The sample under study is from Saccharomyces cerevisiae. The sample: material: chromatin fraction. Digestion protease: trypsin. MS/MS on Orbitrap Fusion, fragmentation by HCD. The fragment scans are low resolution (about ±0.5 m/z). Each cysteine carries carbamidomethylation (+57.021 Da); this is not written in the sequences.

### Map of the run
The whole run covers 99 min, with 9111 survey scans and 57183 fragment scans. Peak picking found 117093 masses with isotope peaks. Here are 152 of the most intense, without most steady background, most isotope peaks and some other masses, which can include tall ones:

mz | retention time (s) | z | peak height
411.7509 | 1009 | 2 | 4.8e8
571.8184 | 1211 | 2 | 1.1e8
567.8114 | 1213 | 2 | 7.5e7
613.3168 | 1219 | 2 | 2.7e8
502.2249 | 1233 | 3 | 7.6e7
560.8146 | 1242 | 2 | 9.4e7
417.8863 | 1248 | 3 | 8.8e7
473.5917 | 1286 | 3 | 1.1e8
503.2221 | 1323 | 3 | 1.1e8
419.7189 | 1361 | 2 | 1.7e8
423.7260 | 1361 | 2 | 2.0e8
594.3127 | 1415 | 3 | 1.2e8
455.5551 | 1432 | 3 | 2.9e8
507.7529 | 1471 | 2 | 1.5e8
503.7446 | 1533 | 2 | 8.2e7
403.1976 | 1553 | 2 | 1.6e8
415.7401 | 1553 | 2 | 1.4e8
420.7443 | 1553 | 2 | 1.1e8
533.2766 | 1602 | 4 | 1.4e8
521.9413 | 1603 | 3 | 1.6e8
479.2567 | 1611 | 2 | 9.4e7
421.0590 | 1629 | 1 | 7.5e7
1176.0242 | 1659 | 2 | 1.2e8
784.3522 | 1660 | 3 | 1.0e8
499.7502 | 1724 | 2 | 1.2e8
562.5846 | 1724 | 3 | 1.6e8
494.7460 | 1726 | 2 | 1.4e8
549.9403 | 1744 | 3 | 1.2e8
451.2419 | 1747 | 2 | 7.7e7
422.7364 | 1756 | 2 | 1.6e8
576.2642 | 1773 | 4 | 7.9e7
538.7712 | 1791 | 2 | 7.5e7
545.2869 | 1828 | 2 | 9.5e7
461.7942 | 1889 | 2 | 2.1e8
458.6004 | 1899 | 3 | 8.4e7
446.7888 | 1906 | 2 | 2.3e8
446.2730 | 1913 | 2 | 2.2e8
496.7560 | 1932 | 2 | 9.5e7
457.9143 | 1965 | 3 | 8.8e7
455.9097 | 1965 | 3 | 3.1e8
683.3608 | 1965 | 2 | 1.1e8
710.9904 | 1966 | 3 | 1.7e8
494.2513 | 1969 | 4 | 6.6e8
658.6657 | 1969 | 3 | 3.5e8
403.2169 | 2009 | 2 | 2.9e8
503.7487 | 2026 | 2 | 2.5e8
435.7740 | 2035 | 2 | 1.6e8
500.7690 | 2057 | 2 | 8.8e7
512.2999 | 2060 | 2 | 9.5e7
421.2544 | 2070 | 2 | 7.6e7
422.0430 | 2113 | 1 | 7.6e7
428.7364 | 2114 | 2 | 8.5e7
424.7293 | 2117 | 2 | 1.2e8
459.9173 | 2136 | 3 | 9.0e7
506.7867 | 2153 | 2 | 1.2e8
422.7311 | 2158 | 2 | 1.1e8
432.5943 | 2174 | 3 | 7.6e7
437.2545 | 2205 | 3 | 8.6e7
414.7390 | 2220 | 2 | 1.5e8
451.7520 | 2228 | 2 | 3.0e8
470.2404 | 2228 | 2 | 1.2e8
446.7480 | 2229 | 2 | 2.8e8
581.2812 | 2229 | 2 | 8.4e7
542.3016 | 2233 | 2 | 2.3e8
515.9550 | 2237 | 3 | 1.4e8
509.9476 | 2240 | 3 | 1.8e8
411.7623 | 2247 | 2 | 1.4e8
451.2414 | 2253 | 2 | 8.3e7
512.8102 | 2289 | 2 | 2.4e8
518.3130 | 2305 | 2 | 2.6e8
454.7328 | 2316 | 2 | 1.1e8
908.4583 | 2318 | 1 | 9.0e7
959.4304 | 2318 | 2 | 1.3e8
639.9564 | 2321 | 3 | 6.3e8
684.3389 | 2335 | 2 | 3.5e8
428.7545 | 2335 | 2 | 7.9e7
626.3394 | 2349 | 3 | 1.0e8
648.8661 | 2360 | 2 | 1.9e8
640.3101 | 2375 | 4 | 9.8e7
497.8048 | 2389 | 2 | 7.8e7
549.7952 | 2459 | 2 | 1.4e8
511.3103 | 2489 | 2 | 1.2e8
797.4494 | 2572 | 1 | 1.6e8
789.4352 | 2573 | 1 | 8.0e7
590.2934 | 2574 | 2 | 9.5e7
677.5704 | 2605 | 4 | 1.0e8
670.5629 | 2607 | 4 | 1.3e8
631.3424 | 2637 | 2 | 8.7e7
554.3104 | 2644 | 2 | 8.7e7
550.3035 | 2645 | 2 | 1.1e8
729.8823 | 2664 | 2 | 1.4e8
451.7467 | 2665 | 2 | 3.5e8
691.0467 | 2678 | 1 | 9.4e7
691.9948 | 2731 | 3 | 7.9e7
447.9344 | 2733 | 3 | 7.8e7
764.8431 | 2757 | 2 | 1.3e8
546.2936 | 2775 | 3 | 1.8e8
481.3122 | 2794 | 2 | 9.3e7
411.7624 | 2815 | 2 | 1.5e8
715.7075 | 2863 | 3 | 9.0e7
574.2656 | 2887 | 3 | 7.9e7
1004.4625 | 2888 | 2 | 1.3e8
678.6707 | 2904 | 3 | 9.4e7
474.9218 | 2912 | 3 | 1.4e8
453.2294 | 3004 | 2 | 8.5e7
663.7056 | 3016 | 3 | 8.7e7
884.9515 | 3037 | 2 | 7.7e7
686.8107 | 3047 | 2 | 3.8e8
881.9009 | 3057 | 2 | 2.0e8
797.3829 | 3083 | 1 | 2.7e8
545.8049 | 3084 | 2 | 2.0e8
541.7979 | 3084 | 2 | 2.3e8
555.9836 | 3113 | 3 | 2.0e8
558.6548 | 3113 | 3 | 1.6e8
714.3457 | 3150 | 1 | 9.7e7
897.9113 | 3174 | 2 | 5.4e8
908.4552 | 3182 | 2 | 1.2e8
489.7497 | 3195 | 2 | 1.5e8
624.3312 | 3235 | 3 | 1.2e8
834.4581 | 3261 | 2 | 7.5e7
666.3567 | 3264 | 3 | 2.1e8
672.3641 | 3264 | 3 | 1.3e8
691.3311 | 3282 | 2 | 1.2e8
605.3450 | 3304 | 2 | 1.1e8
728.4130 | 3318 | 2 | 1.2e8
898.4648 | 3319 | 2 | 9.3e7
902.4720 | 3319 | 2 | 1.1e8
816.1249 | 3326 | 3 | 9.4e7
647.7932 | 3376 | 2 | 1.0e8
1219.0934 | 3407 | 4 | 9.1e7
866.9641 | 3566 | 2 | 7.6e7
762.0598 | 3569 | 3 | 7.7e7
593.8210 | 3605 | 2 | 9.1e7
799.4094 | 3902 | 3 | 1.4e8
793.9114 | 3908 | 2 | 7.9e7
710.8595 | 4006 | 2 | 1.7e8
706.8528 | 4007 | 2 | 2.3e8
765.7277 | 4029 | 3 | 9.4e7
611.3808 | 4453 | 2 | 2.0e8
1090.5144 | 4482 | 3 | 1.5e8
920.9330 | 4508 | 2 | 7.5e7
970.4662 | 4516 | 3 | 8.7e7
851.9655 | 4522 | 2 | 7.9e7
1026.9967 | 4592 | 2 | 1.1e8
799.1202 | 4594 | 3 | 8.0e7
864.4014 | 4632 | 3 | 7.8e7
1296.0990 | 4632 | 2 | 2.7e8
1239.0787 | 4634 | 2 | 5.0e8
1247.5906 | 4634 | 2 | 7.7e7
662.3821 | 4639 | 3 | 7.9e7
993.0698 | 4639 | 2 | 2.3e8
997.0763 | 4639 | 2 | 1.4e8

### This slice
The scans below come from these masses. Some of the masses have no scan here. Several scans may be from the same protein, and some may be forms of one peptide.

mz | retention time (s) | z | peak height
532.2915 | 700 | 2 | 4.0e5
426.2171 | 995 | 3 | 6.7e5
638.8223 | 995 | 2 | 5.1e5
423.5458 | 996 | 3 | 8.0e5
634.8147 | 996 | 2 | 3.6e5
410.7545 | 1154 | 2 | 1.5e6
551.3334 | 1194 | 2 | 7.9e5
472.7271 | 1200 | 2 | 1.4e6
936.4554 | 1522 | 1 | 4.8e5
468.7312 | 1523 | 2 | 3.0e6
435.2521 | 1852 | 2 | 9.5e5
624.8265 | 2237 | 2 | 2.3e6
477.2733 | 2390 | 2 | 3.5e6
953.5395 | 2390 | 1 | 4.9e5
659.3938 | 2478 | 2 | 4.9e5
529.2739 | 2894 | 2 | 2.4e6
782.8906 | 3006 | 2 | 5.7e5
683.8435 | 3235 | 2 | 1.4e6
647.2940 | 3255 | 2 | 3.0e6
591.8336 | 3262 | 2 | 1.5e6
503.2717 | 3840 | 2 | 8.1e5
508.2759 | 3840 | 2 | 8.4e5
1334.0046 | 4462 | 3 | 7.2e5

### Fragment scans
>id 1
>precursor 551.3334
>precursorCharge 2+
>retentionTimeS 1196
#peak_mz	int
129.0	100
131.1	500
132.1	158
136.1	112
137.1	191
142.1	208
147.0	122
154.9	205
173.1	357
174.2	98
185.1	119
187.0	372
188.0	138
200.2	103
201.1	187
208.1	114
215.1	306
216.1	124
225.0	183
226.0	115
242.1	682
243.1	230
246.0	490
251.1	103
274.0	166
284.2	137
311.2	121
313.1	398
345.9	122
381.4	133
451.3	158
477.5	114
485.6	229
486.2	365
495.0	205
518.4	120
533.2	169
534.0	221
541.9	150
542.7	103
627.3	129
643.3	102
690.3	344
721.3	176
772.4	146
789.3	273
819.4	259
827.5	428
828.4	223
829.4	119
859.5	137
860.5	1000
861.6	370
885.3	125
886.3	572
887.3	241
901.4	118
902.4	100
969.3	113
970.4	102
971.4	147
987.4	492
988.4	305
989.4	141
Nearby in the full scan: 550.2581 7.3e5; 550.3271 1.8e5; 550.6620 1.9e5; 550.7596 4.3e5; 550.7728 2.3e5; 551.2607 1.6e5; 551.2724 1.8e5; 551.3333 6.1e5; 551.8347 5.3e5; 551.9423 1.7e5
Interpretation: LQAVGDLNK[Label:13C(6)15N(2)]K[Label:13C(6)15N(2)], probability 99%
Annotation: y8 = 860.5; b2 = 242.1; b3 = 313.1; y8 isotope = 861.6; y6 = 690.3; y7 = 789.3; y1 = 154.9; y1-H2O = 137.1; b2-NH3 = 225.0; y9-NH3 = 971.4; y7-NH3 = 772.4; y6++ = 345.9; y4 = 518.4

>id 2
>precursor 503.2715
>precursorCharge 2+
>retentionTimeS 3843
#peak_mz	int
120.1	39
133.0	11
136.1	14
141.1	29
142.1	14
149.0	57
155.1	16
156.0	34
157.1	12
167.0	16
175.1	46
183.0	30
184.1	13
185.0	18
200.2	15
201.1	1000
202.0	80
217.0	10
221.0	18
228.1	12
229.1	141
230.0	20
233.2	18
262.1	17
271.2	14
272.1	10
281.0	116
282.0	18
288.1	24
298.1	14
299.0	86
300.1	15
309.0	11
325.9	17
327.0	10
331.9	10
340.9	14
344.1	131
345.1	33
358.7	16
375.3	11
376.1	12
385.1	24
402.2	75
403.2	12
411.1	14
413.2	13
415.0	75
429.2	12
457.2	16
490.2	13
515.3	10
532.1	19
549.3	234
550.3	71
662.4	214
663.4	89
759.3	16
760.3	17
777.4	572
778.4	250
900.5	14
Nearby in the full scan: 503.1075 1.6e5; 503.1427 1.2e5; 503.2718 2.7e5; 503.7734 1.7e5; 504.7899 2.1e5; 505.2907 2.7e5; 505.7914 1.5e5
Interpretation: DIDLFNLR, probability 99%
Annotation: a2 = 201.1; y6 = 777.4; y6 isotope = 778.4; y4 = 549.3; y5 = 662.4; b2 = 229.1; b3 = 344.1; y5 isotope = 663.4; y3 = 402.2; y4 isotope = 550.3; y1 = 175.1; immonium F = 120.1; y3-NH3 = 385.1; y2 = 288.1; y3 isotope = 403.2

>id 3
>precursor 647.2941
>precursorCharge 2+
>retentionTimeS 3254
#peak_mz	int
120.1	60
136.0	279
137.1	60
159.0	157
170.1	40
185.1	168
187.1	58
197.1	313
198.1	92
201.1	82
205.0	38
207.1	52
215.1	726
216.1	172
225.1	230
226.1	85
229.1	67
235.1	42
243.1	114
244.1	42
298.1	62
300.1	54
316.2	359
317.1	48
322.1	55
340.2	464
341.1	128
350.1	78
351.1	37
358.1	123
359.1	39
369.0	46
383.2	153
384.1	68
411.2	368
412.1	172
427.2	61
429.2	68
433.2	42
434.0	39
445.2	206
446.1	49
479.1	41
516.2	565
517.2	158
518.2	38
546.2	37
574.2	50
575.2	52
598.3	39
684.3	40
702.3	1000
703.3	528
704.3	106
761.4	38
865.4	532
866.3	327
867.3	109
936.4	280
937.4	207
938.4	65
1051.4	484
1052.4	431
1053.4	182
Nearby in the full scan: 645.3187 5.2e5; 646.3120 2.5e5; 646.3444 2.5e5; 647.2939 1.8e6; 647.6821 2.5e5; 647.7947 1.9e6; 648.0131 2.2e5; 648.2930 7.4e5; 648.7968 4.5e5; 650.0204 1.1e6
Interpretation: ELDAYWAEMR[Label:13C(6)15N(4)], probability 99%
Annotation: y5 = 702.3; a2 = 215.1; y4 = 516.2; y6 = 865.4; y5 isotope = 703.3; y8 = 1051.4; b3-H2O = 340.2; b4-H2O = 411.2; y2 = 316.2; y6 isotope = 866.3; y7 = 936.4; immonium Y = 136.0; b2-H2O = 225.1; y7 isotope = 937.4; y3 = 445.2; y1 = 185.1; y4 isotope = 517.2; immonium W = 159.0; b3 = 358.1; b2 = 243.1; b4 = 429.2; y2-H2O = 298.1; y3-H2O = 427.2; b5-H2O = 574.2; y3 isotope = 446.1; y6++ = 433.2; y5-H2O = 684.3; b3 isotope = 359.1

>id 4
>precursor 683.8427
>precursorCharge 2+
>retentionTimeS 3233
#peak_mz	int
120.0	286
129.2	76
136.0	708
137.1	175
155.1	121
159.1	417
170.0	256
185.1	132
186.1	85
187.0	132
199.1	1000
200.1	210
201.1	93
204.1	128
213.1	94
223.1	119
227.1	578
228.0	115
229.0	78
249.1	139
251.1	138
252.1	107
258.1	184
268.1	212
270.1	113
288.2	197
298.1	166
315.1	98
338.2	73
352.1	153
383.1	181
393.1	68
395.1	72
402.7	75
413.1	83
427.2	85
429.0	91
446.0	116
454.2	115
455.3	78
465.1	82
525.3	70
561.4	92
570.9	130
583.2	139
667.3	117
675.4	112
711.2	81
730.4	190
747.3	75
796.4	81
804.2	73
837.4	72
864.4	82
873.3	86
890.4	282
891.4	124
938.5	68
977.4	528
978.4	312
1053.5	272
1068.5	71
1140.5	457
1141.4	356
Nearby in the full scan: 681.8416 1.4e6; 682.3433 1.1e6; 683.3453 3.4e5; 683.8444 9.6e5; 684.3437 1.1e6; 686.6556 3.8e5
Interpretation: LLYSCFEADLK[Label:13C(6)15N(2)], probability 99%
Annotation: a2 = 199.1; immonium Y = 136.0; b2 = 227.1; y8 = 977.4; y9 = 1140.5; y9 isotope = 1141.4; y8 isotope = 978.4; immonium F = 120.0; y7 = 890.4; y2 = 268.1; y6 = 730.4; y3 = 383.1; y5 = 583.2; y2-NH3 = 251.1; y9++ = 570.9; y7 isotope = 891.4; y1 = 155.1; y4 = 454.2; y7-NH3 = 873.3

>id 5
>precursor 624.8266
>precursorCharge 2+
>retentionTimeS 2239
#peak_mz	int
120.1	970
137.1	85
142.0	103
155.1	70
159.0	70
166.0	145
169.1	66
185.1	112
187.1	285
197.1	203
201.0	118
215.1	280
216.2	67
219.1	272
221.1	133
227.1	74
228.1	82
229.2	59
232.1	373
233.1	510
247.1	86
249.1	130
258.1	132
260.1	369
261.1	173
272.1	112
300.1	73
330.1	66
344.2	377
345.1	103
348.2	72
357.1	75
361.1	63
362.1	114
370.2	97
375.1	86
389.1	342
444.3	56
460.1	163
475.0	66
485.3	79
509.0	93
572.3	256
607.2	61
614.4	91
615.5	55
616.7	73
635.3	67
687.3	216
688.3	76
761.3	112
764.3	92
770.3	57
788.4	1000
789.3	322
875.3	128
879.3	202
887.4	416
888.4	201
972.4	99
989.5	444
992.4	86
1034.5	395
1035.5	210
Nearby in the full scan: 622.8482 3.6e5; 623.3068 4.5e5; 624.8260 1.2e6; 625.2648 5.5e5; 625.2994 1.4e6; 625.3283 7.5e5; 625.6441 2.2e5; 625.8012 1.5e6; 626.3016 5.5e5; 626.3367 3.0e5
Interpretation: LTFVTDTNTAR[Label:13C(6)15N(4)], probability 99%
Annotation: y7 = 788.4; immonium F = 120.1; y8 = 887.4; y9 = 1034.5; b3-H2O or y6++ = 344.2; y7 isotope = 789.3; a2 = 187.1; b2 = 215.1; y5 = 572.3; y6 = 687.3; y9 isotope = 1035.5; b2-H2O = 197.1; y8 isotope = 888.4; b8-NH3 = 875.3; b3 = 362.1; y1 = 185.1; y6 isotope = 688.3; y3 = 357.1; y7-H2O = 770.3

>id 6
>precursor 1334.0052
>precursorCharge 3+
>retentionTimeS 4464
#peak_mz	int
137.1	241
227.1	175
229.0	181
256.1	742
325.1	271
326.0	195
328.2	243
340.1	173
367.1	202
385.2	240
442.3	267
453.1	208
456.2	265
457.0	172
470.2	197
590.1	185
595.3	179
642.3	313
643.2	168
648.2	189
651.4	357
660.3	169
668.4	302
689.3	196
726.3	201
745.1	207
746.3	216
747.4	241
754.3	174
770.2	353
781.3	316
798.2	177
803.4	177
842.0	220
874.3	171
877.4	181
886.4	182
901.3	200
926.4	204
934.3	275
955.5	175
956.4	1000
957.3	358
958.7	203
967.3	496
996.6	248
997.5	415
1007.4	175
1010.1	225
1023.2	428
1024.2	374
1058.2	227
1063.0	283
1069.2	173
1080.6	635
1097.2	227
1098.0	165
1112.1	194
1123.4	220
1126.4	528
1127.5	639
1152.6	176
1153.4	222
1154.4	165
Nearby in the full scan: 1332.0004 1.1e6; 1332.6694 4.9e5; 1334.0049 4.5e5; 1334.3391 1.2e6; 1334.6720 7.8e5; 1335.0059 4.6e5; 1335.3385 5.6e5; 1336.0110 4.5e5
Interpretation: GPDPEVYQHEIPGGQLTNLLFQAQQLGLGEQWAETK[Label:13C(6)15N(2)], probability 90%
Annotation: y8 = 956.4; y2 = 256.1; y10 = 1126.4; b18++ = 967.3; b9 or b19++ = 1023.2; y8 isotope = 957.3; y6 = 770.2; y5 = 642.3; y4 = 456.2; y1-H2O or b2-H2O = 137.1; y3 = 385.2; b21++ = 1153.4; b4 = 367.1; b8 = 886.4; b6 = 595.3; b10 = 1152.6; y5 isotope = 643.2

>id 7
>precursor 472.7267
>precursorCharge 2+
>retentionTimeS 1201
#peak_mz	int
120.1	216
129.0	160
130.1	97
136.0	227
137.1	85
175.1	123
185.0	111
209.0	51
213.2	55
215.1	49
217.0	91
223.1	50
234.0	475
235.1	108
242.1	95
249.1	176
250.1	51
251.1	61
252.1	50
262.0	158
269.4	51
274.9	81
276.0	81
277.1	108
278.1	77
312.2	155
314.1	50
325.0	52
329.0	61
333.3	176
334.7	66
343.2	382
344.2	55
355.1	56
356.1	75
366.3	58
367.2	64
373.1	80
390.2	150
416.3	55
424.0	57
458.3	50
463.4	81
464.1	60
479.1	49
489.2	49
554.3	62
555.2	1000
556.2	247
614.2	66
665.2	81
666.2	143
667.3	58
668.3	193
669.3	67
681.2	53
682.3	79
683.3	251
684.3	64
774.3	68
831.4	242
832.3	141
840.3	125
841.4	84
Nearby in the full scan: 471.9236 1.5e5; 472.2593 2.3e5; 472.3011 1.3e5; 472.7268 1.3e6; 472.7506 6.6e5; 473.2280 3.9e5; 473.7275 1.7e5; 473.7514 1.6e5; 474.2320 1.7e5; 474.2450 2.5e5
Interpretation: NFQPDTGR[Label:13C(6)15N(4)], probability 99%
Annotation: y5 = 555.2; a2 = 234.0; y3 = 343.2; y6 = 683.3; y5 isotope = 556.2; immonium F = 120.1; b2 = 262.0; b3 = 390.2; y6-NH3 = 666.2; y1 = 185.0; y2 = 242.1; y6-H2O = 665.2; b3-NH3 = 373.1; y6 isotope = 684.3; y6-NH3 isotope = 667.3; y4 = 458.3

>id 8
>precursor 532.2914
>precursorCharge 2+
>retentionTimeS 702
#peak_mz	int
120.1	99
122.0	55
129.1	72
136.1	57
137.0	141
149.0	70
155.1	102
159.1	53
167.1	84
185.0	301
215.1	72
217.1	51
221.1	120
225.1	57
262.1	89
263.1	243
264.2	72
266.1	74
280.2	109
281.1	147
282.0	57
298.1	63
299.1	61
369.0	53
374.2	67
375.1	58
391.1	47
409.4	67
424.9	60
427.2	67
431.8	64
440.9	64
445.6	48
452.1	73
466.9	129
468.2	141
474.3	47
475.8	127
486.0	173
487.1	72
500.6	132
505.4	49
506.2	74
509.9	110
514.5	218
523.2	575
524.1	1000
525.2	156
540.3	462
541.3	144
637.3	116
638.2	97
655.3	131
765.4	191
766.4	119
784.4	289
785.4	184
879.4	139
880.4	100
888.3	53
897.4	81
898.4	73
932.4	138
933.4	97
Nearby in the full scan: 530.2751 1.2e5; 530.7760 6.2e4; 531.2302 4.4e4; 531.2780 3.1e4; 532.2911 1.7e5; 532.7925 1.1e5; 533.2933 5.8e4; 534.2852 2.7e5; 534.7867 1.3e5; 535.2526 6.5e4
Interpretation: IR[Label:13C(6)15N(4)]EDLQNR[Label:13C(6)15N(4)], probability 99%
Annotation: p-H2O++ = 523.2; y4 = 540.3; y1 = 185.0; y6 = 784.4; b2-NH3 = 263.1; b6 = 765.4; y6 isotope = 785.4; y2-H2O = 281.1; y4 isotope = 541.3; b7 = 879.4; y5 = 655.3; y7-H2O++ = 466.9; y7++ = 475.8; b5 = 637.3; b2 = 280.2; b7 isotope = 880.4; b2-H2O = 262.1; y1-H2O = 167.1; b4-H2O = 506.2; y3 = 427.2; b3-H2O = 391.1

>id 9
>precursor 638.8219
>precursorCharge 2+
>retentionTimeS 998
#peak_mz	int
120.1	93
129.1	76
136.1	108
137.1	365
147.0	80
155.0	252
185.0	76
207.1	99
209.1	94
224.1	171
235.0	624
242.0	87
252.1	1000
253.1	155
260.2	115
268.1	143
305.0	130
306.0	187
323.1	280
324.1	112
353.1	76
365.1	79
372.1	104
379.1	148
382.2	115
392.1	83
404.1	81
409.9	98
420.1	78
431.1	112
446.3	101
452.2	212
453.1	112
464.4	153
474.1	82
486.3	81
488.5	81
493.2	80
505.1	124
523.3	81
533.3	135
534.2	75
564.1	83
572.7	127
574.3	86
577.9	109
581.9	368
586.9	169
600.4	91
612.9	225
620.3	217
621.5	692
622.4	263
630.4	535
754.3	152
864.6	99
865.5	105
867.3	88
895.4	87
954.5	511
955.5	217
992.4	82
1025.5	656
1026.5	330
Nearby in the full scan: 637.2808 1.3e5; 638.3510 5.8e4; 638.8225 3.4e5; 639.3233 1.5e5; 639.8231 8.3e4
Interpretation: NHASINEENLK[Label:13C(6)15N(2)], probability 99%
Annotation: b2 = 252.1; y9 = 1025.5; b2-NH3 = 235.0; y8 = 954.5; y10++ = 581.9; y1-H2O = 137.1; y9 isotope = 1026.5; b3 = 323.1; y1 = 155.0; b6-NH3 = 620.3; y8 isotope = 955.5; b3-NH3 = 306.0; a2 = 224.1; y6 = 754.3; y2 = 268.1; b3-H2O = 305.0; b5-H2O or b9++ = 505.1; y3 = 382.2; y7 = 867.3; b8 = 895.4; b4-H2O = 392.1; b9-NH3 = 992.4; b5 = 523.3; y4-H2O = 493.2; y3-NH3 = 365.1

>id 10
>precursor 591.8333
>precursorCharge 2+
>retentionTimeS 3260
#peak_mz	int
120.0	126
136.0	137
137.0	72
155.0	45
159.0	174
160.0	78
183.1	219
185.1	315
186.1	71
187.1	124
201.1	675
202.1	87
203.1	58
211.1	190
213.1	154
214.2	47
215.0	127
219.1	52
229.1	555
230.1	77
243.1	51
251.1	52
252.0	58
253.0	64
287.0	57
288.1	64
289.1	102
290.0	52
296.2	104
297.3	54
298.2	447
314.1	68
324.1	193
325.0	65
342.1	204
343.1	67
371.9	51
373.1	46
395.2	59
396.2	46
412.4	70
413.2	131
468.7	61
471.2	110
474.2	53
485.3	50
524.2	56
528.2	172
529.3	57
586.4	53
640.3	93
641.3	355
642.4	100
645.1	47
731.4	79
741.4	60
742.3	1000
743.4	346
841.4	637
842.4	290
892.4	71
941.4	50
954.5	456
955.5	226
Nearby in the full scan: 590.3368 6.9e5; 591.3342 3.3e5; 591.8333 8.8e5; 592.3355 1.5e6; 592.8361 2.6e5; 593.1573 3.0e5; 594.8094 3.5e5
Interpretation: EVIVTLDDLR[Label:13C(6)15N(4)], probability 99%
Annotation: y6 = 742.3; a2 = 201.1; y7 = 841.4; b2 = 229.1; y8 = 954.5; y2 = 298.2; y5 = 641.3; y6 isotope = 743.4; y1 = 185.1; y7 isotope = 842.4; y8 isotope = 955.5; b3 = 342.1; b3-H2O = 324.1; b2-H2O = 211.1; y4 = 528.2; y3 = 413.2; y5 isotope = 642.4; a3 = 314.1; y3-H2O = 395.2; y4 isotope = 529.3; b5-H2O = 524.2

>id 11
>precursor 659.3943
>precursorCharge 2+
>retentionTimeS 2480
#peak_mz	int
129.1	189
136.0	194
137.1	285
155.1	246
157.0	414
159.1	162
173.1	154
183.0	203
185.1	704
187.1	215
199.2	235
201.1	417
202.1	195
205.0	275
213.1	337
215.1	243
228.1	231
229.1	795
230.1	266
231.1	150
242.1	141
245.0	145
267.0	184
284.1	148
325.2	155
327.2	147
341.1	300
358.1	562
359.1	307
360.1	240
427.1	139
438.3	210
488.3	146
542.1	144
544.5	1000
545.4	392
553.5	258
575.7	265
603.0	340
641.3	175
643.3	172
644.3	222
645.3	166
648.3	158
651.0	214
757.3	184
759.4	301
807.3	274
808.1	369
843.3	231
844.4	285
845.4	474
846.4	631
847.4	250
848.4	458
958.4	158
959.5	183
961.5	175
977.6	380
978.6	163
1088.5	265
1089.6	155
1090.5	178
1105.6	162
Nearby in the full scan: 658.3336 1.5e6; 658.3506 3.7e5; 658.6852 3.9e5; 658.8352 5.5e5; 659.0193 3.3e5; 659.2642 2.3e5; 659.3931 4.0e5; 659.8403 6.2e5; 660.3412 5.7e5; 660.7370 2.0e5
Interpretation: IVQMGTHILGIK[Label:13C(6)15N(2)], probability 99%
Annotation: a2 = 185.1; y8 = 846.4; y9 = 977.6; y11++ = 603.0; b2 = 213.1; b3 = 341.1; y1-H2O = 137.1; y10-NH3 = 1088.5; y10++ = 553.5; y8 isotope = 847.4; y1 = 155.1; y4 = 438.3; y9-H2O = 959.5; y9 isotope = 978.6; y10 = 1105.6; y10-NH3 isotope = 1089.6; y3 = 325.2

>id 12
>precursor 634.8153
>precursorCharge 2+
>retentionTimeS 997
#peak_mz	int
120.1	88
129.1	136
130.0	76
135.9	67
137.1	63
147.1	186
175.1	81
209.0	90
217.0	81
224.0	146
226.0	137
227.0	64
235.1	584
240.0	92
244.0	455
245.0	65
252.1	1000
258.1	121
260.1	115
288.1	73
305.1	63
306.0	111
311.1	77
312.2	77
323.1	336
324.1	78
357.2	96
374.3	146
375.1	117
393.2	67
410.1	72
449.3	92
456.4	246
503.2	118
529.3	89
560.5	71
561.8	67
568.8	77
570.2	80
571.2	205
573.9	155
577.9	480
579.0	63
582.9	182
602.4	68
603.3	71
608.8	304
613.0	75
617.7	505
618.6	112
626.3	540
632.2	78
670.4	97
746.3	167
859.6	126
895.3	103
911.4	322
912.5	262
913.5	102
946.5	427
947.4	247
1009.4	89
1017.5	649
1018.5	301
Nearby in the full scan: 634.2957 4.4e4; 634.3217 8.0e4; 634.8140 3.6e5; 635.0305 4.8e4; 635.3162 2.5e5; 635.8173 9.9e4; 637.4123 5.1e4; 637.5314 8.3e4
Against scan 9, this peptide measures about 8.01 Da lighter. Shared peaks include that scan's b2, b3 and b8. Shifted by that mass: scan 9's y1 to 147.1, y2 to 260.1, y3 to 374.3, y6 to 746.3, y7 to 859.6.
Interpretation: NHASINEENLK, probability 99%
Annotation: b2 = 252.1; y9 = 1017.5; b2-NH3 = 235.1; y10++ = 577.9; y8 = 946.5; b3 = 323.1; y9 isotope = 1018.5; y8 isotope = 947.4; y1 = 147.1; y6 = 746.3; a2 = 224.0; y3 = 374.3; y1-H2O = 129.1; y7 = 859.6; y4 = 503.2; y2 = 260.1; b3-NH3 = 306.0; b8 = 895.3; y3-NH3 = 357.2; b9 = 1009.4; y5 = 632.2; y10-H2O++ = 568.8; b4 = 410.1; b4-NH3 = 393.2; b10++ = 561.8; b3-H2O = 305.1

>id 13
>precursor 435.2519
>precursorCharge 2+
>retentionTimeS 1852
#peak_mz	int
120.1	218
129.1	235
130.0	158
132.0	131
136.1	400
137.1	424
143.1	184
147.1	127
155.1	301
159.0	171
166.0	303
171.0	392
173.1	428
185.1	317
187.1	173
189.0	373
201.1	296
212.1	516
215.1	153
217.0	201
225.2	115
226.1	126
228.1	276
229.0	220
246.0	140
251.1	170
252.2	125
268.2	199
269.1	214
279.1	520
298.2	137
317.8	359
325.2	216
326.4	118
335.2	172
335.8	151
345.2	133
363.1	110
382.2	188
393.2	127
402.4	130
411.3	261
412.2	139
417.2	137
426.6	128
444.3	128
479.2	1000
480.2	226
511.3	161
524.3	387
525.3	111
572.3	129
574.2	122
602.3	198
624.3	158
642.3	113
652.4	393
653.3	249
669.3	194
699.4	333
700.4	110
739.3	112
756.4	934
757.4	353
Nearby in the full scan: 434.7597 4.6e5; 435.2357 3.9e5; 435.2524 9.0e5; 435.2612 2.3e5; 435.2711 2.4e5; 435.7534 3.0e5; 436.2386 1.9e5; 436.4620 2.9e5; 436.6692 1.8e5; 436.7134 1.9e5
Interpretation: LGGYPNIK[Label:13C(6)15N(2)], probability 99%
Annotation: y4 = 479.2; y7 = 756.4; y1-H2O = 137.1; immonium Y = 136.1; b2 = 171.0; y7 isotope = 757.4; y6 = 699.4; y1 = 155.1; b3 = 228.1; y4 isotope = 480.2; y2 = 268.2; b6 = 602.3; y3 = 382.2; a2 = 143.1; y5 = 642.3; y7-NH3 = 739.3; y6 isotope = 700.4

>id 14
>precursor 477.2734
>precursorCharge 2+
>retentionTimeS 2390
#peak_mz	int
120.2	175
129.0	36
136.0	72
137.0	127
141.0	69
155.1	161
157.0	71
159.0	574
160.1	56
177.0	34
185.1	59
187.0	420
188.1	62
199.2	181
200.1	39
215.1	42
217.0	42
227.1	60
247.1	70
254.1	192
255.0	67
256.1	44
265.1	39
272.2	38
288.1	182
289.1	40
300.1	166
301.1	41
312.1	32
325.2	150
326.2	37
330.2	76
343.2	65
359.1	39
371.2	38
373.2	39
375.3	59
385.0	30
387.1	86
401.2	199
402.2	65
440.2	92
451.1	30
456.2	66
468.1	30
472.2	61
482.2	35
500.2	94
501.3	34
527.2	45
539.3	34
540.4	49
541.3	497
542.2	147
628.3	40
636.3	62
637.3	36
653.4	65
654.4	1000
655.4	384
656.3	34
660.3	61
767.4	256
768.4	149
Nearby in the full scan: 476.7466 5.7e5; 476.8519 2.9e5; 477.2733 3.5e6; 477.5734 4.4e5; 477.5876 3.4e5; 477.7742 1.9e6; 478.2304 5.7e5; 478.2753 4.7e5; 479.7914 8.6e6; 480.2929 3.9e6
Interpretation: DAILTDAVK[Label:13C(6)15N(2)], probability 99%
Annotation: y6 = 654.4; a2 = 159.0; y5 = 541.3; b2 = 187.0; y6 isotope = 655.4; y7 = 767.4; y2 = 254.1; b3 = 300.1; y1 = 155.1; y3 = 325.2; y7 isotope = 768.4; y5 isotope = 542.2; y1-H2O = 137.0; y4 = 440.2; y6-H2O = 636.3; a3 = 272.2

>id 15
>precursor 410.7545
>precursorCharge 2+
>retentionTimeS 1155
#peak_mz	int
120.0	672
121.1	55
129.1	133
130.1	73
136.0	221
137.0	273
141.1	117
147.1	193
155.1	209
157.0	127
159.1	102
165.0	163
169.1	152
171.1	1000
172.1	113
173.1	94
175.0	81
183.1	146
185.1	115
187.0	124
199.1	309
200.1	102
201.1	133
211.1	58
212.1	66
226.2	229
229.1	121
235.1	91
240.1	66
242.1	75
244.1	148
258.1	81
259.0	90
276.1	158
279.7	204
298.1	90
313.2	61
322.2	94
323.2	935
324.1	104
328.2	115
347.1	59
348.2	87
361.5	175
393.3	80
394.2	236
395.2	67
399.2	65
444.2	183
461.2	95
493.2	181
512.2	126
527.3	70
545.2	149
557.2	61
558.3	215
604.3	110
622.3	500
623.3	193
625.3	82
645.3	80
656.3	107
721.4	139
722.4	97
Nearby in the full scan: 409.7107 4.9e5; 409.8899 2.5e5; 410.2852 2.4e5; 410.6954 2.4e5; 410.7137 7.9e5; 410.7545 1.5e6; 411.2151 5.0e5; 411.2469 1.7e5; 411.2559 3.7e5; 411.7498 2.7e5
Interpretation: VVEVAPAK[Label:13C(6)15N(2)], probability 99%
Annotation: a2 = 171.1; y3 = 323.2; y6 = 622.3; b2 = 199.1; y1-H2O = 137.0; y4 = 394.2; y2 = 226.2; y1 = 155.1; y6 isotope = 623.3; y5 = 493.2; y7 = 721.4; b3 = 328.2; y6-H2O = 604.3; y4 isotope = 395.2; a4 = 399.2

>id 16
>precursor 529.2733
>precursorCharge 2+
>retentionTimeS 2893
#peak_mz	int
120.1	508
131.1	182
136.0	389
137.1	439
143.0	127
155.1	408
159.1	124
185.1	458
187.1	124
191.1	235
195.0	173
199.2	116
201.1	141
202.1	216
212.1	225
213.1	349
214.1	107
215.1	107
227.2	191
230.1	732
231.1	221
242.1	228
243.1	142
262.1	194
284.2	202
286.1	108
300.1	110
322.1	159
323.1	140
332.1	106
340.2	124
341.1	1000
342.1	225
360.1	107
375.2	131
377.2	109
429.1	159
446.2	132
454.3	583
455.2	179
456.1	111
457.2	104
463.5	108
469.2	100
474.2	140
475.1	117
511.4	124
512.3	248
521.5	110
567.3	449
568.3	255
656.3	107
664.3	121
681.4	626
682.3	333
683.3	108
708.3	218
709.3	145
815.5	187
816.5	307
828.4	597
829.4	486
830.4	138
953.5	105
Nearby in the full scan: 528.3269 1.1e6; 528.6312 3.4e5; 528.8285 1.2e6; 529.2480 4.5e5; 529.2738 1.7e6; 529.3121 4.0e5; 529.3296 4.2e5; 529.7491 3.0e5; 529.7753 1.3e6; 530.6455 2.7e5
Interpretation: DNFNLLGEK[Label:13C(6)15N(2)], probability 99%
Annotation: y3 = 341.1; b2 = 230.1; y6 = 681.4; y7 = 828.4; y4 = 454.3; immonium F = 120.1; y5 = 567.3; y1-H2O = 137.1; y1 = 155.1; b2-NH3 = 213.1; y6 isotope = 682.3; b2-H2O = 212.1; a2 = 202.1; y2 = 284.2; y4 isotope = 455.2; b4-NH3 = 474.2; y6-NH3 = 664.3; b3 = 377.2; b3-NH3 = 360.1

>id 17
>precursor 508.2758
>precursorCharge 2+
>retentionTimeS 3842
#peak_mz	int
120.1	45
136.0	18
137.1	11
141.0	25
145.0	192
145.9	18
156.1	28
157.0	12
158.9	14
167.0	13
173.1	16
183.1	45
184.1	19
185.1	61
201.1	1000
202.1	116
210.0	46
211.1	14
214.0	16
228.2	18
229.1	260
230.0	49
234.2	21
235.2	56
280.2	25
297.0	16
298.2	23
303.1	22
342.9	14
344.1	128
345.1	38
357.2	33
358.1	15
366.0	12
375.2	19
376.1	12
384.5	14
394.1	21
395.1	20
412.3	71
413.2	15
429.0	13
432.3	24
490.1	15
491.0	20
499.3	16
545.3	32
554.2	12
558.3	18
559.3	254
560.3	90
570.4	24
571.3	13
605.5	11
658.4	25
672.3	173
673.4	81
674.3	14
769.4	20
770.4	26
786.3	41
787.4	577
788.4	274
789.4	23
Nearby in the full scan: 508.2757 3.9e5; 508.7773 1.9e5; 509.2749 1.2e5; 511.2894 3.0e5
Against scan 2, the neutral mass is about 10.01 Da heavier. Shared peaks include that scan's b2 and b3. Moved by the same mass: that scan's y1 to 185.1, y2 to 298.2, y3 to 412.3, y4 to 559.3, y5 to 672.3.
Interpretation: DIDLFNLR[Label:13C(6)15N(4)], probability 99%
Annotation: a2 = 201.1; y6 = 787.4; y6 isotope = 788.4; b2 = 229.1; y4 = 559.3; y5 = 672.3; b3 = 344.1; y4 isotope = 560.3; y5 isotope = 673.4; y3 = 412.3; y1 = 185.1; immonium F = 120.1; y6-NH3 = 770.4; y2 = 298.2; y3 isotope = 413.2

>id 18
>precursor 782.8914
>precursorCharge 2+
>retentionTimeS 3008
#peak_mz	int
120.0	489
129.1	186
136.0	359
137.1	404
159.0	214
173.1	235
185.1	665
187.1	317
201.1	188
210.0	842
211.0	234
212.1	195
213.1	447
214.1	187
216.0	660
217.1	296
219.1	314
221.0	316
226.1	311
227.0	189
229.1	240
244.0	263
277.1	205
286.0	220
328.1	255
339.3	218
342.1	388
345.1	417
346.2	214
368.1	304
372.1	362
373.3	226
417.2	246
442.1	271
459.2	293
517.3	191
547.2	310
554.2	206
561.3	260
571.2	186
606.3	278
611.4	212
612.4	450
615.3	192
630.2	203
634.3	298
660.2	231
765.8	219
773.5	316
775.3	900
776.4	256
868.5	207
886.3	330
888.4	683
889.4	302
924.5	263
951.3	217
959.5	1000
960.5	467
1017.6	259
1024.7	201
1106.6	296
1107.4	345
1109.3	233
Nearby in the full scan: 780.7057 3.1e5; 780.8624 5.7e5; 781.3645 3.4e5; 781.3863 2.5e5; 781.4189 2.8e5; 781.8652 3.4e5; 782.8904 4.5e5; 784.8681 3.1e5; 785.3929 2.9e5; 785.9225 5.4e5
Interpretation: TNENFAIYSDALAK[Label:13C(6)15N(2)], probability 99%
Annotation: y9 = 959.5; y7 = 775.3; y8 = 888.4; b2 = 216.0; immonium F = 120.0; y9 isotope = 960.5; y6 = 612.4; b3 = 345.1; y1-H2O = 137.1; immonium Y = 136.0; p-H2O++ = 773.5; y2 = 226.1; y8 isotope = 889.4; y10 = 1106.6; b4 = 459.2; b5 = 606.3; b4-NH3 = 442.1; y7 isotope = 776.4; b3-NH3 = 328.1; b6-NH3 = 660.2; y3 = 339.3

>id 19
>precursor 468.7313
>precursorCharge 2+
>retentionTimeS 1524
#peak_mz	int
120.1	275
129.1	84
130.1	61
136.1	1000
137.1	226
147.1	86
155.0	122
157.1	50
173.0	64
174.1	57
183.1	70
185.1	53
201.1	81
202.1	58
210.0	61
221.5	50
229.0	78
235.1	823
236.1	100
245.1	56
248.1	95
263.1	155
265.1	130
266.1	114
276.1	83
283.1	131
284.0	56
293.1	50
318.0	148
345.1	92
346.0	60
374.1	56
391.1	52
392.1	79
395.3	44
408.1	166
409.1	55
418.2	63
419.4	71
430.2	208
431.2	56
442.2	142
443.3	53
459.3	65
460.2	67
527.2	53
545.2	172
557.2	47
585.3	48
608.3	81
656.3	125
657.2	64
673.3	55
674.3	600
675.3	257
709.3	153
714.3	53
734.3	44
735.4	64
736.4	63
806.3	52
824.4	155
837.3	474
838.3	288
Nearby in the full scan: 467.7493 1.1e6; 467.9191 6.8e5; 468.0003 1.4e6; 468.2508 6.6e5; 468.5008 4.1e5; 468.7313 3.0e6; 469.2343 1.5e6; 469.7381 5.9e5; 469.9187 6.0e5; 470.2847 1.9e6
Interpretation: VYEDFQK[Label:13C(6)15N(2)], probability 99%
Annotation: immonium Y = 136.1; a2 = 235.1; y5 = 674.3; y6 = 837.3; y6 isotope = 838.3; immonium F = 120.1; y5 isotope = 675.3; y3 = 430.2; y4 = 545.2; b2 = 263.1; y2 = 283.1; y2-H2O = 265.1; y5-H2O = 656.3; y1 = 155.0; b3 = 392.1; b2-H2O = 245.1; b3-H2O = 374.1; y3 isotope = 431.2; y4-H2O = 527.2

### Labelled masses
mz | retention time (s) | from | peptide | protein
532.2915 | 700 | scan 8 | IR[Label:13C(6)15N(4)]EDLQNR[Label:13C(6)15N(4)] | PYC1 (or a close relative)
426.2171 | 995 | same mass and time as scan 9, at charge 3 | NHASINEENLK[Label:13C(6)15N(2)] | YIL108W
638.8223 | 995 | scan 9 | NHASINEENLK[Label:13C(6)15N(2)] | YIL108W
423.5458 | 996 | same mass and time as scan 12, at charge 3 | NHASINEENLK | YIL108W
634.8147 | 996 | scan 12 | NHASINEENLK | YIL108W
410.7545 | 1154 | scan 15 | VVEVAPAK[Label:13C(6)15N(2)] | PYC1 (or a close relative)
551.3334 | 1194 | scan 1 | LQAVGDLNK[Label:13C(6)15N(2)]K[Label:13C(6)15N(2)] | PYC1 (or a close relative)
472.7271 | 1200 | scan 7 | NFQPDTGR[Label:13C(6)15N(4)] | PYC1 (or a close relative)
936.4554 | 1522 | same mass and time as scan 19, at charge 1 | VYEDFQK[Label:13C(6)15N(2)] | PYC1 (or a close relative)
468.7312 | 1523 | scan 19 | VYEDFQK[Label:13C(6)15N(2)] | PYC1 (or a close relative)
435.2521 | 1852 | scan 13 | LGGYPNIK[Label:13C(6)15N(2)] | YIL108W
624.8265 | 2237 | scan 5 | LTFVTDTNTAR[Label:13C(6)15N(4)] | YIL108W
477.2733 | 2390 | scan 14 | DAILTDAVK[Label:13C(6)15N(2)] | PYC1 (or a close relative)
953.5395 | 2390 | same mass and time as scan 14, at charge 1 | DAILTDAVK[Label:13C(6)15N(2)] | PYC1 (or a close relative)
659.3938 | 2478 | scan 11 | IVQMGTHILGIK[Label:13C(6)15N(2)] | PYC1 (or a close relative)
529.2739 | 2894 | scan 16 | DNFNLLGEK[Label:13C(6)15N(2)] | PYC1
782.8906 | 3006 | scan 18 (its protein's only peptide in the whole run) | TNENFAIYSDALAK[Label:13C(6)15N(2)] | IAH1 (rests on one peptide)
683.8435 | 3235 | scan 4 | LLYSCFEADLK[Label:13C(6)15N(2)] | PYC1 (or a close relative)
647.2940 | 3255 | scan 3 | ELDAYWAEMR[Label:13C(6)15N(4)] | PYC1 (or a close relative)
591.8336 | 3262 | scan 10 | EVIVTLDDLR[Label:13C(6)15N(4)] | YIL108W
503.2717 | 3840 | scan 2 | DIDLFNLR | YIL108W
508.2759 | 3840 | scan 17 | DIDLFNLR[Label:13C(6)15N(4)] | YIL108W
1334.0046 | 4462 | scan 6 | GPDPEVYQHEIPGGQLTNLLFQAQQLGLGEQWAETK[Label:13C(6)15N(2)] | PYC1 (or a close relative)

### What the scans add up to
- Scans 1, 3, 4, 6, 7, 8, 11, 14, 15, 16 and 19: 11 peptides of Pyruvate carboxylase 1 (PYC1, P11154). These scans cover residues 11-19, 258-265, 273-281, 370-377, 723-734, 825-881, 981-988, 1006-1012 and 1052-1061 of its 1178 residues. 10 of the peptides could also come from a close relative.
- Scans 2, 5, 9, 10, 12, 13 and 17: 5 peptides of Putative zinc metalloproteinase YIL108W (YIL108W, P40483). These scans cover residues 6-13, 70-80, 403-410, 459-468 and 597-607 of its 696 residues.